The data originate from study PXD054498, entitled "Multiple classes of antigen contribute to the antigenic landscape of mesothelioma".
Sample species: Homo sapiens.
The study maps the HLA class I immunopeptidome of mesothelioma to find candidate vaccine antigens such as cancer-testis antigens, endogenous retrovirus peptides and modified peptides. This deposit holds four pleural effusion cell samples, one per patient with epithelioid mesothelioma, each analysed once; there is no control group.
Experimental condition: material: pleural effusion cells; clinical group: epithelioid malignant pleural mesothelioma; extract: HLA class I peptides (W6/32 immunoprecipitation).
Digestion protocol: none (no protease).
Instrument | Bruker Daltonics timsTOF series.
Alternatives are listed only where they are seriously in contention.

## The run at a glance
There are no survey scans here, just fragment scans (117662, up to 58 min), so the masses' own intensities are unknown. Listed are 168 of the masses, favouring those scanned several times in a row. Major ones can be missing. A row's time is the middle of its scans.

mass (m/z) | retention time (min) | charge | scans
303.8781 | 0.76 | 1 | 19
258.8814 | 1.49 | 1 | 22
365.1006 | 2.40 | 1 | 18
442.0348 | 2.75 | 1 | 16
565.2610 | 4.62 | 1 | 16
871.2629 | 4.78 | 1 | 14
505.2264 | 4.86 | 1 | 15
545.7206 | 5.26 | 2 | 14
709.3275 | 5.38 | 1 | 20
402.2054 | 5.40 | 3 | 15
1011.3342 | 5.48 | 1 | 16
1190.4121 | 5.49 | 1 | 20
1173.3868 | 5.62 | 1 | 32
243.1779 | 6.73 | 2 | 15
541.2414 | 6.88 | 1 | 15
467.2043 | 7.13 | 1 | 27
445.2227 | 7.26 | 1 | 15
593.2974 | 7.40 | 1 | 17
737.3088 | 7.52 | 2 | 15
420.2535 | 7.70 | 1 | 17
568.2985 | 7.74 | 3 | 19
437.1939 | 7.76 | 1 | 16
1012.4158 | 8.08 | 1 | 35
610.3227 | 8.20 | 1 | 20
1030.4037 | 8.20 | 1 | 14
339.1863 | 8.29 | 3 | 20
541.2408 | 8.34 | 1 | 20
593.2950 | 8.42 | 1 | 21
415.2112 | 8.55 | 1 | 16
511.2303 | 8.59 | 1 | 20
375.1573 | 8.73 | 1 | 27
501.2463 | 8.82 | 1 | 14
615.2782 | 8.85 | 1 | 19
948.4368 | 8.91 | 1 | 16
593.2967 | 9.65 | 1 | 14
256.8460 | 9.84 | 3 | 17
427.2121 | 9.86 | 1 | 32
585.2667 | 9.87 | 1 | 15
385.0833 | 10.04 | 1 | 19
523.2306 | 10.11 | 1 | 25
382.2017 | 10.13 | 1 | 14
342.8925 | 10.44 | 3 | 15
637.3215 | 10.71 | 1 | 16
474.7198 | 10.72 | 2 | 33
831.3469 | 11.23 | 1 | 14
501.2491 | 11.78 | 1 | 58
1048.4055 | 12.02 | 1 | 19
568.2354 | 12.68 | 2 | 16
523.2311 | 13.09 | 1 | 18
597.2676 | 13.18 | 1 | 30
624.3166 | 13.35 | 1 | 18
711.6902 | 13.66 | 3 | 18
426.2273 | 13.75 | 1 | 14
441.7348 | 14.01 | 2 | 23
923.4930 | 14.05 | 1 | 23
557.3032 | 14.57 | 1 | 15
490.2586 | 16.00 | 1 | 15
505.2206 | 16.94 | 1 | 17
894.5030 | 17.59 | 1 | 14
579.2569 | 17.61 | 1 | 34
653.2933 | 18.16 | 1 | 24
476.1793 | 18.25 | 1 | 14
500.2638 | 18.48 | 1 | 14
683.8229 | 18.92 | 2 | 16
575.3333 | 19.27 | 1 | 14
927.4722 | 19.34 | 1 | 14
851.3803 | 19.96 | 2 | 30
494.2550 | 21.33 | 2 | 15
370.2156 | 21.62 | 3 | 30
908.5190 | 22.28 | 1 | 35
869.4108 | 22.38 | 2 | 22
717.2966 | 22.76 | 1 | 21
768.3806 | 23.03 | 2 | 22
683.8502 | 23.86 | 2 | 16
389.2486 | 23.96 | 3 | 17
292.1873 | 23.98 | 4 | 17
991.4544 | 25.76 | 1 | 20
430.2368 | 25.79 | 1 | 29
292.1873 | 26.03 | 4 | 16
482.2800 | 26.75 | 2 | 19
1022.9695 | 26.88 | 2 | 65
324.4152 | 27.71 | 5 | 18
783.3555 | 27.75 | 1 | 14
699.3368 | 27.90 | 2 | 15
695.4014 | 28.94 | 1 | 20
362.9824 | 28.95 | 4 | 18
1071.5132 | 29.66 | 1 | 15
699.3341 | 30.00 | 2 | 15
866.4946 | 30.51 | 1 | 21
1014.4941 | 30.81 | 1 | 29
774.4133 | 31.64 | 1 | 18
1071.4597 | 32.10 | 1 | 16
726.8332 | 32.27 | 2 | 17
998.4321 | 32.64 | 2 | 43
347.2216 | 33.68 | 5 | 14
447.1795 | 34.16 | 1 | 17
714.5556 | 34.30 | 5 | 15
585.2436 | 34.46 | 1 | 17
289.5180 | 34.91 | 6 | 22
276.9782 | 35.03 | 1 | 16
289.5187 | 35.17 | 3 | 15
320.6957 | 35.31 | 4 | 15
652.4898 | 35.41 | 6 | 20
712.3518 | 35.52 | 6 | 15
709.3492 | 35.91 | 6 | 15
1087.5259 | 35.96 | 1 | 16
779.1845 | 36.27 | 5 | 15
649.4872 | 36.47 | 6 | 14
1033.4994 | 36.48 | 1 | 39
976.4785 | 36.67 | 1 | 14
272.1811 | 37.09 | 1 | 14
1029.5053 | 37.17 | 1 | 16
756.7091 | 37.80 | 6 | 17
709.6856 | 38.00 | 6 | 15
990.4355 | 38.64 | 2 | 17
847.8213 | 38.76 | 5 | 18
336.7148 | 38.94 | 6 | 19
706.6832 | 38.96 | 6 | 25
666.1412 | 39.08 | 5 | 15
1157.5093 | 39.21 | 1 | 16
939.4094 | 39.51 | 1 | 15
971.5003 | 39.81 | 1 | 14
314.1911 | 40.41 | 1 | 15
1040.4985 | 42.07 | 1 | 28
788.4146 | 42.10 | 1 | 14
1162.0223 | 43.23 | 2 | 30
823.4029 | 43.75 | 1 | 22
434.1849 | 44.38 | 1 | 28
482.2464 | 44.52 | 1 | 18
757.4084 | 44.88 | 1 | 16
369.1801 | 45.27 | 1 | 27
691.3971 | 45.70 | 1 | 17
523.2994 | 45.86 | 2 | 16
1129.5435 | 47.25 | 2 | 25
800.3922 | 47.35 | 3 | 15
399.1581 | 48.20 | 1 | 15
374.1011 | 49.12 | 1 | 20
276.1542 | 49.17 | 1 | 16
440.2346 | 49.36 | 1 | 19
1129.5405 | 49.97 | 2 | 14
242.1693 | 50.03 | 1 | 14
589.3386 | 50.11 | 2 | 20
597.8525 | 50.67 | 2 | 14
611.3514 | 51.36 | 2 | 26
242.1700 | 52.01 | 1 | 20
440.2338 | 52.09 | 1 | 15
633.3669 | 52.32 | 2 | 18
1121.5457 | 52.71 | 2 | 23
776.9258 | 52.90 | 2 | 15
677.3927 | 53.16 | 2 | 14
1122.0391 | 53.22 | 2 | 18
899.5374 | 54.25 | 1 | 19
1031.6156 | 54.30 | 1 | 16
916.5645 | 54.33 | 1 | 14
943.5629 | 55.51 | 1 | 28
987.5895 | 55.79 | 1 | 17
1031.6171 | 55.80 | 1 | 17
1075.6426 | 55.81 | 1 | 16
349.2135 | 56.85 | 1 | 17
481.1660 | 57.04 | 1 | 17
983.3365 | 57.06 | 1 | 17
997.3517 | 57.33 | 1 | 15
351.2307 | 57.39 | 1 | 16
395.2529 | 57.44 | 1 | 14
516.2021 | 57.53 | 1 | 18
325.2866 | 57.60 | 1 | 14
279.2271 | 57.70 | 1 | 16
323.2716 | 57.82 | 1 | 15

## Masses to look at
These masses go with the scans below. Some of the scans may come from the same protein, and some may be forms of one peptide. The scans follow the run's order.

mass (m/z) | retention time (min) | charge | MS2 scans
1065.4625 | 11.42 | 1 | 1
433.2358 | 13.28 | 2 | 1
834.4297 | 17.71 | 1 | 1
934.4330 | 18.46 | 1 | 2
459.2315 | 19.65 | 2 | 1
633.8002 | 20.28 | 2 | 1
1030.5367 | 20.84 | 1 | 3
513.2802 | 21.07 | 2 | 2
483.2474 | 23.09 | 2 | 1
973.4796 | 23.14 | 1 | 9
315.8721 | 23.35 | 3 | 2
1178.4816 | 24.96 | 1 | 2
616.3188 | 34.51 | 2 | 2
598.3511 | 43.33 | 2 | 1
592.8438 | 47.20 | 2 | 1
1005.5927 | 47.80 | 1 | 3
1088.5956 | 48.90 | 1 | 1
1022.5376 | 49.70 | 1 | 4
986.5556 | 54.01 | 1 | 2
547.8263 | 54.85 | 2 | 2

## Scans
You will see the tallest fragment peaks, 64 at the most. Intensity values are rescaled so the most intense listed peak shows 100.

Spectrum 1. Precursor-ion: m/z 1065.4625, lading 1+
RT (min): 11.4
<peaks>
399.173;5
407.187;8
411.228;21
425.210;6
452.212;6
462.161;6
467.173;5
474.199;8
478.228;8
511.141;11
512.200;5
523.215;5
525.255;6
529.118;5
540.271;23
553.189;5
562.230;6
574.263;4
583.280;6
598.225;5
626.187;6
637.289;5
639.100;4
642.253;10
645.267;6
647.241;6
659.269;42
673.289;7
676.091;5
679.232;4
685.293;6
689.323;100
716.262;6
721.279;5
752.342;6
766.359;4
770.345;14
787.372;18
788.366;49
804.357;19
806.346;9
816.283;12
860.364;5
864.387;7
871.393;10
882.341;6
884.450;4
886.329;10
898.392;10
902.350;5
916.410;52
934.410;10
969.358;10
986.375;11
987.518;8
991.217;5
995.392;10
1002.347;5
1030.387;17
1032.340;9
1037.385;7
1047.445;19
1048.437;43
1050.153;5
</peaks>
Explained peaks: 407.19 = y3+ | 478.23 = y4+ | 689.32 = y6+ | 804.36 = y7+ | 474.20 = b4+ | 659.27 = b6+ | 787.37 = b7+ | 916.41 = b8+ | 574.26 = y5-H2O+ | 642.25 = b6-NH3+ | 770.35 = b7-NH3+ | 898.39 = b8-H2O+ | 1047.45 = precursor-H2O+ | 1048.44 = precursor-NH3+ | 411.23 = internal PNAK | 540.27 = internal PNAKE
Peptide: FNDPNAKEM - 0.99
Source protein: Zinc finger RNA-binding protein (ZFR, Q96KR1)

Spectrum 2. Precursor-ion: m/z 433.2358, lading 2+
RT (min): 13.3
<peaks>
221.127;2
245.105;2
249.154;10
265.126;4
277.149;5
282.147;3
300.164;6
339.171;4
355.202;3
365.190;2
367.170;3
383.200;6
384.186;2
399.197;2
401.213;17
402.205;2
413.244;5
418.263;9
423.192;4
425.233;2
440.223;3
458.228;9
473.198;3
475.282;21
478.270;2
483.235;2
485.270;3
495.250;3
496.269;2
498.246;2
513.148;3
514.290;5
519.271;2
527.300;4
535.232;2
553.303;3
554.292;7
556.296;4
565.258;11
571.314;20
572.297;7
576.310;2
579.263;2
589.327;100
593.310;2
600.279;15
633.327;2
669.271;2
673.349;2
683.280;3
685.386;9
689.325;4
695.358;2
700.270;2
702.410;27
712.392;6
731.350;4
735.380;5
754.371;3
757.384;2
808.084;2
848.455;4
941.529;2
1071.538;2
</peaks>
Explained peaks: 418.26 = y4+ | 475.28 = y5+ | 589.33 = y6+ | 702.41 = y7+ | 277.15 = b2+ | 576.31 = b5+ | 571.31 = y6-H2O+ | 572.30 = y6-NH3+ | 685.39 = y7-NH3+ | 300.16 = internal NGK | 401.21 = internal NGKT | 413.24 = internal INGK
Peptide: YINGKTGL - 0.98
Source protein: Ubiquitin carboxyl-terminal hydrolase 34 (USP34, Q70CQ2)

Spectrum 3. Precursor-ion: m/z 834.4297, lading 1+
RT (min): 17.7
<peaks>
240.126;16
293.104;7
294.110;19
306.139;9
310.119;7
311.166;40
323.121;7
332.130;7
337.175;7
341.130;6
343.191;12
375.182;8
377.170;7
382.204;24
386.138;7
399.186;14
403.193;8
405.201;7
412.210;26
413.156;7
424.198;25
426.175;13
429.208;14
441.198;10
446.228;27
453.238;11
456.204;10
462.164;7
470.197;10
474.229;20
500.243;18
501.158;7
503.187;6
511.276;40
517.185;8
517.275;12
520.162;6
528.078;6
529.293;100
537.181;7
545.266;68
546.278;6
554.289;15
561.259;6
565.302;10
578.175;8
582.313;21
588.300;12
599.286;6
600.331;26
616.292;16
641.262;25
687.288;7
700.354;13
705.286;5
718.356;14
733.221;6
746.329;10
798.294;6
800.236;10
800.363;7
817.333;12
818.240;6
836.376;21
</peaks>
Explained peaks: 529.29 = y6+ | 600.33 = y7+ | 306.14 = b3+ | 403.19 = b4+ | 474.23 = b5+ | 545.27 = b6+ | 343.19 = y4-H2O+ | 511.28 = y6-H2O+ | 582.31 = y7-H2O+ | 446.23 = a5+ | 517.28 = a6+ | 311.17 = internal APAA | 412.21 = internal PAAAT | 546.28 = b6+ isotope
Peptide: AYAPAAATV - 0.95
Source protein: Zinc finger RNA-binding protein (ZFR, Q96KR1)

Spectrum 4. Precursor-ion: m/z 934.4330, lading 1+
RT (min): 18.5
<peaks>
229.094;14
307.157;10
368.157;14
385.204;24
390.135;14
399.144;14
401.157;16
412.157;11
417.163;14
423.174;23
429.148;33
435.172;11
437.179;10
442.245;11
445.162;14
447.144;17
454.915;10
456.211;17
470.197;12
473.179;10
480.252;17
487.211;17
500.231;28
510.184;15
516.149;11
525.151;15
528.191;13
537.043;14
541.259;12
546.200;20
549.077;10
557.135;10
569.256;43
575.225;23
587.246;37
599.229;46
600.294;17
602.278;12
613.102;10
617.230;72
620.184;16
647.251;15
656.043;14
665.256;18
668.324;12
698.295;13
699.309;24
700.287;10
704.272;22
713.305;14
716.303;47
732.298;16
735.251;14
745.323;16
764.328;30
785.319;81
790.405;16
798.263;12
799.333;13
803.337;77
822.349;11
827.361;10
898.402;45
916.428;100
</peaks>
Explained peaks: 665.26 = y6+ | 764.33 = y7+ | 385.20 = b4+ | 500.23 = b5+ | 716.30 = b7+ | 803.34 = b8+ | 647.25 = y6-H2O+ | 569.26 = b6-H2O+ | 698.30 = b7-H2O+ | 785.32 = b8-H2O+ | 401.16 = internal AVDD | 417.16 = internal VDDS
Peptide: VAVDDSESL - 0.99
Source protein: Ubiquitin carboxyl-terminal hydrolase 34 (USP34, Q70CQ2)

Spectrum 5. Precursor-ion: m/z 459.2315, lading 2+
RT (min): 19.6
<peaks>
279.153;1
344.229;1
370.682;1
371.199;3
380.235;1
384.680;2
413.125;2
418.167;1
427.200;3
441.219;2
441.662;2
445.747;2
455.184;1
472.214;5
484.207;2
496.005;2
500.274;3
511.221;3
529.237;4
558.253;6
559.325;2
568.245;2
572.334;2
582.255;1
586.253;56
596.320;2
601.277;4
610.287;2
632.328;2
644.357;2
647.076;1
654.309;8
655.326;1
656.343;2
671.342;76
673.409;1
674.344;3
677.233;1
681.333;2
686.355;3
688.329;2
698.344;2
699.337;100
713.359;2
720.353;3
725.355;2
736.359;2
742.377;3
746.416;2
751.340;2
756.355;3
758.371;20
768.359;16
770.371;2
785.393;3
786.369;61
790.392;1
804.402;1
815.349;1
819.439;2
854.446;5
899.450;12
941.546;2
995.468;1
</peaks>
Explained peaks: 632.33 = y7+ | 472.21 = b4+ | 529.24 = b5+ | 586.25 = b6+ | 699.34 = b7+ | 786.37 = b8+ | 455.18 = b4-NH3+ | 511.22 = b5-H2O+ | 568.25 = b6-H2O+ | 681.33 = b7-H2O+ | 768.36 = b8-H2O+ | 384.68 = b8-H2O++ | 558.25 = a6+ | 671.34 = a7+ | 758.37 = a8+
Peptide: REGEGGLSL - 0.95
Source protein: Helicase MOV-10 (MOV10, Q9HCE1)

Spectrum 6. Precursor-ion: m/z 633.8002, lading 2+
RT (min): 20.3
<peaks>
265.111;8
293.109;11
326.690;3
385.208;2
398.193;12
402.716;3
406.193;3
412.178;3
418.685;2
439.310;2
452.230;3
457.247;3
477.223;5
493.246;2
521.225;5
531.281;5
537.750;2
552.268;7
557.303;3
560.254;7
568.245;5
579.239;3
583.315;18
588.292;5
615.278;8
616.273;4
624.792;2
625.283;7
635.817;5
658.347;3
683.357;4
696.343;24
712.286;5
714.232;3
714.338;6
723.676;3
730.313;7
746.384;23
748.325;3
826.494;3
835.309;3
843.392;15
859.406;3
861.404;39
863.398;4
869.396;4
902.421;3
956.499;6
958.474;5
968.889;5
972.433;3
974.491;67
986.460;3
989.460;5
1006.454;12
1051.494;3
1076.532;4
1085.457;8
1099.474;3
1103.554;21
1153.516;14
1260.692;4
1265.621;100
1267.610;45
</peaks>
Explained peaks: 398.19 = y3+ | 583.32 = y5+ | 746.38 = y6+ | 861.40 = y7+ | 974.49 = y8+ | 1103.55 = y9+ | 552.27 = y9++ | 293.11 = b2+ | 406.19 = b3+ | 521.23 = b4+ | 869.40 = b7+ | 1006.45 = b8+ | 568.25 = b9++ | 843.39 = y7-H2O+ | 956.50 = y8-H2O+ | 265.11 = a2+ | 624.79 = precursor-H2O++ | 625.28 = precursor-NH3++
Peptide: YELDYGKHEL - 0.99
Source protein: Tudor domain-containing protein 7 (TDRD7, Q8NHU6)

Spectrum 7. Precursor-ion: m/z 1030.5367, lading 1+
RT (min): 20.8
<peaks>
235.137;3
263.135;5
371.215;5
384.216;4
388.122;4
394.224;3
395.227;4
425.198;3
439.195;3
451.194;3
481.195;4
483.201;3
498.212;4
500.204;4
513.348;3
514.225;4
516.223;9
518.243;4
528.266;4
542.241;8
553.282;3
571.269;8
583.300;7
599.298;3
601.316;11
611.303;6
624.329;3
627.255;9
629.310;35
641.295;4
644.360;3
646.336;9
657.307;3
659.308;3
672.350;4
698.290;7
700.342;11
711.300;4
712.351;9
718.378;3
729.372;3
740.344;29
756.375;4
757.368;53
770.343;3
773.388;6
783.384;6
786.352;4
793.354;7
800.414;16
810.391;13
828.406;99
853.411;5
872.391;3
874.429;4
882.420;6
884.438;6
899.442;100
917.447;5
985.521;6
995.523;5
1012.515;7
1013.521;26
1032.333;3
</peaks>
Explained peaks: 644.36 = y6+ | 516.22 = b4+ | 629.31 = b5+ | 757.37 = b6+ | 828.41 = b7+ | 899.44 = b8+ | 384.22 = y4-H2O+ | 756.38 = y7-NH3+ | 884.44 = y8-H2O+ | 498.21 = b4-H2O+ | 611.30 = b5-H2O+ | 740.34 = b6-NH3+ | 810.39 = b7-H2O+ | 882.42 = b8-NH3+ | 601.32 = a5+ | 729.37 = a6+ | 800.41 = a7+ | 1012.52 = precursor-H2O+
Peptide: KEEELQAAL - 0.99
Source protein: Myosin-9 (MYH9, P35579) (or a close relative)

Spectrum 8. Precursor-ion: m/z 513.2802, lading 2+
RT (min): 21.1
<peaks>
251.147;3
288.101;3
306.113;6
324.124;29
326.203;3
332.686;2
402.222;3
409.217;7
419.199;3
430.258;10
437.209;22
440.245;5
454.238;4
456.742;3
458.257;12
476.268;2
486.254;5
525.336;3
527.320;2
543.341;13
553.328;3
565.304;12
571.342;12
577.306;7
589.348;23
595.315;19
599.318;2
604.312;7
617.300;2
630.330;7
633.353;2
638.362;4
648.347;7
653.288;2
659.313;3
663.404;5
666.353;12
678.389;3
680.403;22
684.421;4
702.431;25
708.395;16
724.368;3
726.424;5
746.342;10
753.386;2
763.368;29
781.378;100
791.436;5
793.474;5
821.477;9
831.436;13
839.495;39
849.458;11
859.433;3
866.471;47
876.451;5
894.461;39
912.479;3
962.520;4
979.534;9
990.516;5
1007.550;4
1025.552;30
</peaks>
Explained peaks: 589.35 = y5+ | 702.43 = y6+ | 839.50 = y7+ | 324.12 = b3+ | 437.21 = b4+ | 565.30 = b5+ | 666.35 = b6+ | 781.38 = b7+ | 894.46 = b8+ | 571.34 = y5-H2O+ | 684.42 = y6-H2O+ | 821.48 = y7-H2O+ | 306.11 = b3-H2O+ | 419.20 = b4-H2O+ | 648.35 = b6-H2O+ | 763.37 = b7-H2O+ | 876.45 = b8-H2O+ | 409.22 = a4+ | 638.36 = a6+ | 753.39 = a7+ | 866.47 = a8+ | 1025.55 = precursor+ | 251.15 = internal HL | 458.26 = internal LKTD
Peptide: GEHLKTDLL - 0.99
Source protein: Myosin-9 (MYH9, P35579)

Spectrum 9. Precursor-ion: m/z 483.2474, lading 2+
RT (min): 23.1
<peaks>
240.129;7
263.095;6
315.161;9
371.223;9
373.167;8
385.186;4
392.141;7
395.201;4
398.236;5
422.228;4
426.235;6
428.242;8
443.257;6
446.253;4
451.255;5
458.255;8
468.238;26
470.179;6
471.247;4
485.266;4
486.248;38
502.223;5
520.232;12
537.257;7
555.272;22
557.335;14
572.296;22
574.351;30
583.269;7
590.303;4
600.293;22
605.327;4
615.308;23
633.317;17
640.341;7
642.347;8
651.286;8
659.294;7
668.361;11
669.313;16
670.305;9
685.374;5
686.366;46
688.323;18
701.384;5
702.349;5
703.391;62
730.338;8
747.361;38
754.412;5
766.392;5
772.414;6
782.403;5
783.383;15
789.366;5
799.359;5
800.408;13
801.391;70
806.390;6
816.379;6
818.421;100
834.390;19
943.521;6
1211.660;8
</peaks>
Explained peaks: 446.25 = y4+ | 574.35 = y5+ | 703.39 = y6+ | 818.42 = y7+ | 263.10 = b2+ | 392.14 = b3+ | 520.23 = b4+ | 633.32 = b5+ | 747.36 = b6+ | 834.39 = b7+ | 315.16 = y3-H2O+ | 428.24 = y4-H2O+ | 685.37 = y6-H2O+ | 686.37 = y6-NH3+ | 800.41 = y7-H2O+ | 801.39 = y7-NH3+ | 502.22 = b4-H2O+ | 615.31 = b5-H2O+ | 730.34 = b6-NH3+ | 816.38 = b7-H2O+ | 605.33 = a5+ | 806.39 = a7+ | 371.22 = internal EKL | 373.17 = internal DEK | 443.26 = internal KLNS | 485.27 = internal EKLN | 486.25 = internal DEKL
Peptide: FDEKLNSL - 0.99
Source protein: Serine/threonine-protein phosphatase 2A 65 kDa regulatory subunit A alpha isoform (PPP2R1A, P30153) (or a close relative)

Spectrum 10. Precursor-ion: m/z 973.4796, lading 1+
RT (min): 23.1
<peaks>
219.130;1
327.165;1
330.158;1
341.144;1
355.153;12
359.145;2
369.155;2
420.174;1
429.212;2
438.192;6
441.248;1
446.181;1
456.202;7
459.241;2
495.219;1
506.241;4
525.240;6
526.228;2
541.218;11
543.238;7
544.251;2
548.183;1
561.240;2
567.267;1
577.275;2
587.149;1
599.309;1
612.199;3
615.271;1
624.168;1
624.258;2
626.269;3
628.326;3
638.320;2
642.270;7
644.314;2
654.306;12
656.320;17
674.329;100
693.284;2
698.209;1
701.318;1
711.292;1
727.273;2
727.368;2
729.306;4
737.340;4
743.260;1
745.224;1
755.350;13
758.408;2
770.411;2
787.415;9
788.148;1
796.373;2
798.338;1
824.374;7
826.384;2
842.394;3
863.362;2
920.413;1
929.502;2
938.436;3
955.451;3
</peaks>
Explained peaks: 219.13 = y2+ | 506.24 = y5+ | 577.28 = y6+ | 674.33 = y7+ | 787.42 = y8+ | 654.31 = b7+ | 755.35 = b8+ | 842.39 = b9+ | 656.32 = y7-H2O+ | 737.34 = b8-H2O+ | 824.37 = b9-H2O+ | 955.45 = precursor-H2O+ | 355.15 = internal PAGE | 456.20 = internal PAGET | 543.24 = internal PAGETS | 544.25 = internal PAGETS isotope
Peptide: GEIPAGETSL - 0.99
Source protein: Oncostatin-M-specific receptor subunit beta (OSMR, Q99650)

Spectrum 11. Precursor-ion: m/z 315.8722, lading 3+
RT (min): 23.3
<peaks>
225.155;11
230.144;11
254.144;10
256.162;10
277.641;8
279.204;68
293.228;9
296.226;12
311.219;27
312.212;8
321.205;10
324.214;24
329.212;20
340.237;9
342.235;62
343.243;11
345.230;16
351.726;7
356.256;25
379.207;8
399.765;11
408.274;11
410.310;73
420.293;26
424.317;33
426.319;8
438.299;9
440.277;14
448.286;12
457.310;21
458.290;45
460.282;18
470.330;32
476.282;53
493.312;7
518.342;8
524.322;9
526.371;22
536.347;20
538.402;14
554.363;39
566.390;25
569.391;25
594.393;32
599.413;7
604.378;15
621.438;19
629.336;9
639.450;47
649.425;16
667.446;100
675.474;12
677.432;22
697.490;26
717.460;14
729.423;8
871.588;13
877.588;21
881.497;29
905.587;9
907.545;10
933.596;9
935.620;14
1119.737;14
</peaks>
Explained peaks: 342.24 = y3+ | 470.33 = y4+ | 569.39 = y5+ | 697.49 = y6+ | 476.28 = b4+ | 604.38 = b5+ | 448.29 = a4+ | 343.24 = y3+ isotope
Peptide: FTKVKPLL - 0.99
Source protein: Myosin-9 (MYH9, P35579) (or a close relative)

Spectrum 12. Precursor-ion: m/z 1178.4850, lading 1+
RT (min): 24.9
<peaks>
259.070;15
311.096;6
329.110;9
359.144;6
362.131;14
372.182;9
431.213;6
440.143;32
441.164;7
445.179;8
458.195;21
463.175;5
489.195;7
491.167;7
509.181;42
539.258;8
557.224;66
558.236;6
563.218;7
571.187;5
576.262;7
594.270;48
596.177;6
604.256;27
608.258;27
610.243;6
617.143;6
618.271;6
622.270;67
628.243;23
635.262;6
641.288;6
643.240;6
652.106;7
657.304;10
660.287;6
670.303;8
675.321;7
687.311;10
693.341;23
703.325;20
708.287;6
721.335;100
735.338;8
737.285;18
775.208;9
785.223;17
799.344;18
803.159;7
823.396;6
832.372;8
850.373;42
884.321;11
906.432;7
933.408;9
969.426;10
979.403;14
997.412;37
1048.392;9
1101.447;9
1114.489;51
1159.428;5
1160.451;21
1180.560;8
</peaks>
Explained peaks: 329.11 = y2+ | 557.22 = y4+ | 670.30 = y5+ | 799.34 = y6+ | 509.18 = b4+ | 622.27 = b5+ | 721.34 = b6+ | 850.37 = b7+ | 997.41 = b8+ | 440.14 = y3-H2O+ | 735.34 = y6-CH4SO+ | 491.17 = b4-H2O+ | 604.26 = b5-H2O+ | 703.33 = b6-H2O+ | 832.37 = b7-H2O+ | 933.41 = b8-CH4SO+ | 979.40 = b8-H2O+ | 594.27 = a5+ | 693.34 = a6+ | 1114.49 = precursor-CH4SO+ | 1160.45 = precursor-H2O+ | 558.24 = y4+ isotope
Peptide: YSEEIVEM[Oxidation]Y - 0.99
Source protein: Myosin-9 (MYH9, P35579)

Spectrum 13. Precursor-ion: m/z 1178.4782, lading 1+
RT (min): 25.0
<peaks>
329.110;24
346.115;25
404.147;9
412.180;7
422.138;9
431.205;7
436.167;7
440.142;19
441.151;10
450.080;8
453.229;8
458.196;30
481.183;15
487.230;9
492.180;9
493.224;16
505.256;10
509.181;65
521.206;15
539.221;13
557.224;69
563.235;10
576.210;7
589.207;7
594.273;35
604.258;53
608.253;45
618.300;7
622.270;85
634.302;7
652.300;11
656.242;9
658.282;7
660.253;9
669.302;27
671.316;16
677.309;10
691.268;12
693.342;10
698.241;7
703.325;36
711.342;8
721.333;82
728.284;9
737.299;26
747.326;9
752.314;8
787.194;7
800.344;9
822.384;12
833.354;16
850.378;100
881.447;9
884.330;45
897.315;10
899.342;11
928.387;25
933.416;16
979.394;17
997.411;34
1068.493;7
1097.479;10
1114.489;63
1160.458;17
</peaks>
The same precursor as scan 12 and at about the same time. Shared peaks include that scan's b4+, b5+, b6+, b7+, b8+, y2+ and y4+.
Explained peaks: 329.11 = y2+ | 557.22 = y4+ | 928.39 = y7+ | 509.18 = b4+ | 622.27 = b5+ | 721.33 = b6+ | 850.38 = b7+ | 997.41 = b8+ | 440.14 = y3-H2O+ | 493.22 = y4-CH4SO+ | 539.22 = y4-H2O+ | 652.30 = y5-H2O+ | 604.26 = b5-H2O+ | 703.33 = b6-H2O+ | 933.42 = b8-CH4SO+ | 979.39 = b8-H2O+ | 481.18 = a4+ | 594.27 = a5+ | 693.34 = a6+ | 822.38 = a7+ | 1114.49 = precursor-CH4SO+ | 1160.46 = precursor-H2O+ | 441.15 = y3-H2O+ isotope
Peptide: YSEEIVEM[Oxidation]Y - 0.99
Source protein: Myosin-9 (MYH9, P35579)

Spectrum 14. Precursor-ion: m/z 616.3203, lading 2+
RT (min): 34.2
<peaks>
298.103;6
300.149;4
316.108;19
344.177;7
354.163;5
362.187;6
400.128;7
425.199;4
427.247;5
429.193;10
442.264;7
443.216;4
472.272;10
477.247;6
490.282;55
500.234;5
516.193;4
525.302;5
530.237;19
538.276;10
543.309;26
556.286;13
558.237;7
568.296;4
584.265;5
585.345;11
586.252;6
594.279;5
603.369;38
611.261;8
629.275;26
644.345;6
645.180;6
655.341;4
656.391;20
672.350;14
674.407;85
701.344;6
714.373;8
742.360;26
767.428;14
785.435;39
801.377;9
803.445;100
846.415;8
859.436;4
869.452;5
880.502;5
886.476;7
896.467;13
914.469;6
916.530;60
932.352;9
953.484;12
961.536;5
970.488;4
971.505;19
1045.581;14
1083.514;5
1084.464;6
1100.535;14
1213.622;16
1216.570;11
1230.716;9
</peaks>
Explained peaks: 362.19 = y3+ | 490.28 = y4+ | 603.37 = y5+ | 674.41 = y6+ | 803.45 = y7+ | 916.53 = y8+ | 1045.58 = y9+ | 316.11 = b3+ | 429.19 = b4+ | 558.24 = b5+ | 629.28 = b6+ | 742.36 = b7+ | 971.51 = b9+ | 1100.54 = b10+ | 344.18 = y3-H2O+ | 472.27 = y4-H2O+ | 585.35 = y5-H2O+ | 656.39 = y6-H2O+ | 785.44 = y7-H2O+ | 298.10 = b3-H2O+ | 611.26 = b6-H2O+ | 953.48 = b9-H2O+ | 477.25 = b9-H2O++ | 1083.51 = b10-NH3+ | 530.24 = a5+ | 714.37 = a7+ | 427.25 = internal LEAL | 442.26 = internal EALK | 443.22 = internal ELEA
Peptide: GEELEALKTEL - 0.99
Source protein: Myosin-9 (MYH9, P35579) (or a close relative)

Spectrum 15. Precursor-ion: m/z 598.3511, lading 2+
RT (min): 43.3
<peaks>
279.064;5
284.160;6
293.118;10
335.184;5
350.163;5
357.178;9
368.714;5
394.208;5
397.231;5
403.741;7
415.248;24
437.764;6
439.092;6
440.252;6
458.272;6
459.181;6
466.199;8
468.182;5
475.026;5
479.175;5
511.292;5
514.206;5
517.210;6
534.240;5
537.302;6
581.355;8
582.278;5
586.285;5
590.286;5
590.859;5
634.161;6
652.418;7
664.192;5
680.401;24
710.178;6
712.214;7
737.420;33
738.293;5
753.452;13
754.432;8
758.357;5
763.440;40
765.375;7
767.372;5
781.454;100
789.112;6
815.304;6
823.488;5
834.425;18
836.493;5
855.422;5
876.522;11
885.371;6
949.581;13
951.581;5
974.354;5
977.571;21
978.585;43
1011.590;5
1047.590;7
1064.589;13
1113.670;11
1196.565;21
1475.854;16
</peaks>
Explained peaks: 415.25 = y4+ | 357.18 = b3+ | 284.16 = b5++ | 680.40 = b6+ | 781.45 = b7+ | 977.57 = b9+ | 1064.59 = b10+ | 397.23 = y4-H2O+ | 978.59 = y9-NH3+ | 763.44 = b7-H2O+ | 1047.59 = b10-NH3+ | 753.45 = a7+
Peptide: AERLPLTPVSL - 0.99
Source protein: Oncostatin-M-specific receptor subunit beta (OSMR, Q99650)

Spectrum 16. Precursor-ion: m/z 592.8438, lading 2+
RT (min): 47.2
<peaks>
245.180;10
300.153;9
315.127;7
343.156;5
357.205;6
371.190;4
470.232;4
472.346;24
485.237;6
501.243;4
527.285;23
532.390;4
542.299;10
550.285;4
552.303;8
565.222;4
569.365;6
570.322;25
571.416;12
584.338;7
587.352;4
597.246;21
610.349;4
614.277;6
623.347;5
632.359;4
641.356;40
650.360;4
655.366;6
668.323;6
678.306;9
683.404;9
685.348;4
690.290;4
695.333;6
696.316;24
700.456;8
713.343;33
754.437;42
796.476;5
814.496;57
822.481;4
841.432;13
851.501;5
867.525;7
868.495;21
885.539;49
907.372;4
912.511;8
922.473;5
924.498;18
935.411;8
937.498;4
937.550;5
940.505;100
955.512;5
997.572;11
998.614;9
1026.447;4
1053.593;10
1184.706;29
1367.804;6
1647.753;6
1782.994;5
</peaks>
Explained peaks: 245.18 = y2+ | 472.35 = y4+ | 571.42 = y5+ | 700.46 = y6+ | 814.50 = y7+ | 885.54 = y8+ | 998.61 = y9+ | 300.15 = b3+ | 371.19 = b4+ | 485.24 = b5+ | 614.28 = b6+ | 713.34 = b7+ | 841.43 = b8+ | 940.51 = b9+ | 1053.59 = b10+ | 527.29 = b10++ | 796.48 = y7-H2O+ | 867.53 = y8-H2O+ | 868.50 = y8-NH3+ | 597.25 = b6-NH3+ | 695.33 = b7-H2O+ | 696.32 = b7-NH3+ | 922.47 = b9-H2O+ | 685.35 = a7+ | 912.51 = a9+ | 584.34 = precursor-NH3++ | 315.13 = internal ANE | 343.16 = internal NEV | 357.21 = internal EVK
Peptide: GELANEVKVLL - 0.99
Source protein: Myosin-9 (MYH9, P35579)

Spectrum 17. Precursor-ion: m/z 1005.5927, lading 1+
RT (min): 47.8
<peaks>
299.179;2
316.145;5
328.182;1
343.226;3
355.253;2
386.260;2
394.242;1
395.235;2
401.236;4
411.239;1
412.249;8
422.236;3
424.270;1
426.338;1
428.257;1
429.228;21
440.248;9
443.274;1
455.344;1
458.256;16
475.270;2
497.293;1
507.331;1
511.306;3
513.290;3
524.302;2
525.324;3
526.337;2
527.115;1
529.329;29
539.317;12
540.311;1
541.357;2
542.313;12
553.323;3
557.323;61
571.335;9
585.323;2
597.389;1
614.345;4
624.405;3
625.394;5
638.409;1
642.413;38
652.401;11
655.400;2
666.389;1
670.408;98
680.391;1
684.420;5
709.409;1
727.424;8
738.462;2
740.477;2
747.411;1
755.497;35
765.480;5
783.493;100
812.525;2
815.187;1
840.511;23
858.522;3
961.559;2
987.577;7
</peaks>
Explained peaks: 343.23 = b3+ | 458.26 = b4+ | 557.32 = b5+ | 670.41 = b6+ | 783.49 = b7+ | 840.51 = b8+ | 440.25 = b4-H2O+ | 539.32 = b5-H2O+ | 652.40 = b6-H2O+ | 765.48 = b7-H2O+ | 529.33 = a5+ | 642.41 = a6+ | 755.50 = a7+ | 812.53 = a8+ | 987.58 = precursor-H2O+ | 316.15 = internal TDV | 328.18 = internal DVI | 429.23 = internal ITDV | 540.31 = b5-H2O+ isotope
Peptide: KITDVIIGF - 0.99
Source protein: Myosin-9 (MYH9, P35579)

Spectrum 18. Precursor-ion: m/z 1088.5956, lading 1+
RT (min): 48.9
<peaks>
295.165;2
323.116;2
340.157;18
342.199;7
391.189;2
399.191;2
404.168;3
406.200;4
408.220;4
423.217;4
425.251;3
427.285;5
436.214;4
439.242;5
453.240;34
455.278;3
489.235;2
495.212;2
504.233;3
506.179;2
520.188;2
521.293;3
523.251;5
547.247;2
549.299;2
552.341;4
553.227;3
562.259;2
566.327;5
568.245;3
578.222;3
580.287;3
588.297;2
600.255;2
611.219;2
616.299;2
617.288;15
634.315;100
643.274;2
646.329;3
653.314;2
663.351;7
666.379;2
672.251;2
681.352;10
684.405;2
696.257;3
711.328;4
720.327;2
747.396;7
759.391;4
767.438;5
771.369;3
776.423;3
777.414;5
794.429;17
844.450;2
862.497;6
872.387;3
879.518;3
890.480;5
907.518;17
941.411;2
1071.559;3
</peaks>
Explained peaks: 295.17 = y2+ | 423.22 = y3+ | 634.32 = y5+ | 747.40 = y6+ | 342.20 = b3+ | 455.28 = b4+ | 552.34 = b5+ | 666.38 = b6+ | 794.43 = b7+ | 907.52 = b8+ | 617.29 = y5-NH3+ | 776.42 = b7-H2O+ | 777.41 = b7-NH3+ | 890.48 = b8-NH3+ | 427.29 = a4+ | 879.52 = a8+ | 1071.56 = precursor-NH3+ | 340.16 = internal PNQ | 453.24 = internal IPNQ
Peptide: ILDIPNQLY - 0.99
Source protein: Helicase MOV-10 (MOV10, Q9HCE1)

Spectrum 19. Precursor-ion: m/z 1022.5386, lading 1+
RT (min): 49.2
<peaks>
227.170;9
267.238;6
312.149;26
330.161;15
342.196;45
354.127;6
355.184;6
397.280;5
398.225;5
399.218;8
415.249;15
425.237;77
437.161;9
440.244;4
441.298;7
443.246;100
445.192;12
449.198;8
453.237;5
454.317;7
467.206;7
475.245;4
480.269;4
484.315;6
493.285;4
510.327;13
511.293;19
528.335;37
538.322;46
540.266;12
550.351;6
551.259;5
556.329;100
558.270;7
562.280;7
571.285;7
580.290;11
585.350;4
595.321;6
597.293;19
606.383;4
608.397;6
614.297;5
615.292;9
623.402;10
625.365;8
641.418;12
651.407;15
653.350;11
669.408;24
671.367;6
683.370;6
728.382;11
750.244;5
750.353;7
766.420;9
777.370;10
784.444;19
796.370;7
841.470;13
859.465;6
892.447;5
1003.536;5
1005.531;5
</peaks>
Explained peaks: 354.13 = y3+ | 467.21 = y4+ | 580.29 = y5+ | 796.37 = y7+ | 227.17 = b2+ | 342.20 = b3+ | 443.25 = b4+ | 556.33 = b5+ | 669.41 = b6+ | 784.44 = b7+ | 841.47 = b8+ | 449.20 = y4-H2O+ | 562.28 = y5-H2O+ | 425.24 = b4-H2O+ | 538.32 = b5-H2O+ | 651.41 = b6-H2O+ | 766.42 = b7-H2O+ | 415.25 = a4+ | 528.34 = a5+ | 641.42 = a6+ | 1005.53 = precursor-NH3+ | 312.15 = internal IDT-H2O | 330.16 = internal IDT | 399.22 = internal LLDG
Peptide: LIDTLLDGY - 0.99
Source protein: Protein C1orf43 (C1orf43, Q9BWL3)

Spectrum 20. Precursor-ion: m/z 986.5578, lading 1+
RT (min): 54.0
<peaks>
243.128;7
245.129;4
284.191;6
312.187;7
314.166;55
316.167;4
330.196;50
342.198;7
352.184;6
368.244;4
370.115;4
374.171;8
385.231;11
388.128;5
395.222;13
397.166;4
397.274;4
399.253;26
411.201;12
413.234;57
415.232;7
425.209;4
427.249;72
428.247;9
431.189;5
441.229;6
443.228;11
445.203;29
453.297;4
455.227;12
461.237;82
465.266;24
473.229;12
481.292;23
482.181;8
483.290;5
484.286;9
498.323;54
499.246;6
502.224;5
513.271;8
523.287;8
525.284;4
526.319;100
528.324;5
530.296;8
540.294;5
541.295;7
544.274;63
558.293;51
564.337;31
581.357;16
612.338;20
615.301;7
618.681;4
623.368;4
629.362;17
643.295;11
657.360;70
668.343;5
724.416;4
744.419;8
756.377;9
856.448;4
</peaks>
Explained peaks: 330.20 = y3+ | 461.24 = y4+ | 744.42 = y7+ | 243.13 = b2+ | 314.17 = b3+ | 427.25 = b4+ | 526.32 = b5+ | 657.36 = b6+ | 312.19 = y3-H2O+ | 443.23 = y4-H2O+ | 399.25 = a4+ | 498.32 = a5+ | 629.36 = a6+ | 284.19 = internal ALV | 413.23 = internal EALV | 415.23 = internal ALVM | 428.25 = b4+ isotope
Peptide: LEALVMPTL - 0.90
Source protein: Serine/threonine-protein phosphatase 2A 65 kDa regulatory subunit A alpha isoform (PPP2R1A, P30153)

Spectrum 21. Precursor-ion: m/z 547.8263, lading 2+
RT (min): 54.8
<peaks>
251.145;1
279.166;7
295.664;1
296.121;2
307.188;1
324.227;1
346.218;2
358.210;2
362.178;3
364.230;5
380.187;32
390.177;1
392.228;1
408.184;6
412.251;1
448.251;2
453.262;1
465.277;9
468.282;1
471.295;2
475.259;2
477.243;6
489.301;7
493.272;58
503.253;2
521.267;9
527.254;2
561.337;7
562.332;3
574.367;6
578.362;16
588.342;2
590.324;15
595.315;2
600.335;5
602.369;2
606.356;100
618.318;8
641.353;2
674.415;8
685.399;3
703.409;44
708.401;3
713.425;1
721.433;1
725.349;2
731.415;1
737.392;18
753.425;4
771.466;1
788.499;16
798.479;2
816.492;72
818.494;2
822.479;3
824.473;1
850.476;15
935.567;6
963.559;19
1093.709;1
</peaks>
Explained peaks: 279.17 = y2+ | 489.30 = y4+ | 380.19 = b3+ | 493.27 = b4+ | 606.36 = b5+ | 703.41 = b6+ | 816.49 = b7+ | 963.56 = b8+ | 471.30 = y4-H2O+ | 362.18 = b3-H2O+ | 475.26 = b4-H2O+ | 588.34 = b5-H2O+ | 685.40 = b6-H2O+ | 798.48 = b7-H2O+ | 465.28 = a4+ | 578.36 = a5+ | 788.50 = a7+ | 935.57 = a8+ | 251.15 = internal HL | 324.23 = internal LLP | 358.21 = internal PLF | 364.23 = internal HLL
Peptide: IEHLLPLFL - 0.99
Source protein: Serine/threonine-protein phosphatase 2A 65 kDa regulatory subunit A alpha isoform (PPP2R1A, P30153) (or a close relative)

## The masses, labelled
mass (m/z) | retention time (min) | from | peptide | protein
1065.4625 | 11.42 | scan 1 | FNDPNAKEM | ZFR
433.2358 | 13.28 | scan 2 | YINGKTGL | USP34
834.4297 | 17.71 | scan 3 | AYAPAAATV | ZFR
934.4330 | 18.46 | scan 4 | VAVDDSESL | USP34
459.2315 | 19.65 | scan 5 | REGEGGLSL | MOV10
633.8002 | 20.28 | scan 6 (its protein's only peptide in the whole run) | YELDYGKHEL | TDRD7 (rests on one peptide)
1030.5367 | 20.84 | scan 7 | KEEELQAAL | MYH9 (or a close relative)
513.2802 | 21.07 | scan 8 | GEHLKTDLL | MYH9
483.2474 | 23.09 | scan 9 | FDEKLNSL | PPP2R1A (or a close relative)
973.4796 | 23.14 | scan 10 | GEIPAGETSL | OSMR
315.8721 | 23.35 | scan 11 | FTKVKPLL | MYH9 (or a close relative)
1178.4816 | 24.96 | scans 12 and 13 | YSEEIVEM[Oxidation]Y | MYH9
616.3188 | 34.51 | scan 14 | GEELEALKTEL | MYH9 (or a close relative)
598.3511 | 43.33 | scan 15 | AERLPLTPVSL | OSMR
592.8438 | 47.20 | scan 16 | GELANEVKVLL | MYH9
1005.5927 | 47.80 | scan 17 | KITDVIIGF | MYH9
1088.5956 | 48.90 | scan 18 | ILDIPNQLY | MOV10
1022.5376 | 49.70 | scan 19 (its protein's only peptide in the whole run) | LIDTLLDGY | C1orf43 (rests on one peptide)
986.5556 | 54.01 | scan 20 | LEALVMPTL | PPP2R1A
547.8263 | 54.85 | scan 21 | IEHLLPLFL | PPP2R1A (or a close relative)

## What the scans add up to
- Scans 1 and 3: 2 peptides of Zinc finger RNA-binding protein (ZFR, Q96KR1). These scans cover residues 79-87 and 591-599 of its 1074 residues.
- Scans 2 and 4: 2 peptides of Ubiquitin carboxyl-terminal hydrolase 34 (USP34, Q70CQ2). These scans cover residues 1125-1132 and 1370-1378 of its 3546 residues.
- Scans 5 and 18: 2 peptides of Helicase MOV-10 (MOV10, Q9HCE1). These scans cover residues 738-746 and 985-993 of its 1003 residues.
- Scans 7, 8, 11, 12, 13, 14, 16 and 17: 7 peptides of Myosin-9 (MYH9, P35579). These scans cover residues 130-138, 285-293, 778-786, 831-838, 1081-1089, 1138-1148 and 1227-1237 of its 1960 residues. 3 of the peptides could also come from a close relative.
- Scans 9, 20 and 21: 3 peptides of Serine/threonine-protein phosphatase 2A 65 kDa regulatory subunit A alpha isoform (PPP2R1A, P30153). These scans cover residues 240-248, 362-370 and 439-446 of its 589 residues. 2 of the peptides could also come from a close relative.
- Scans 10 and 15: 2 peptides of Oncostatin-M-specific receptor subunit beta (OSMR, Q99650). These scans cover residues 27-37 and 906-915 of its 979 residues.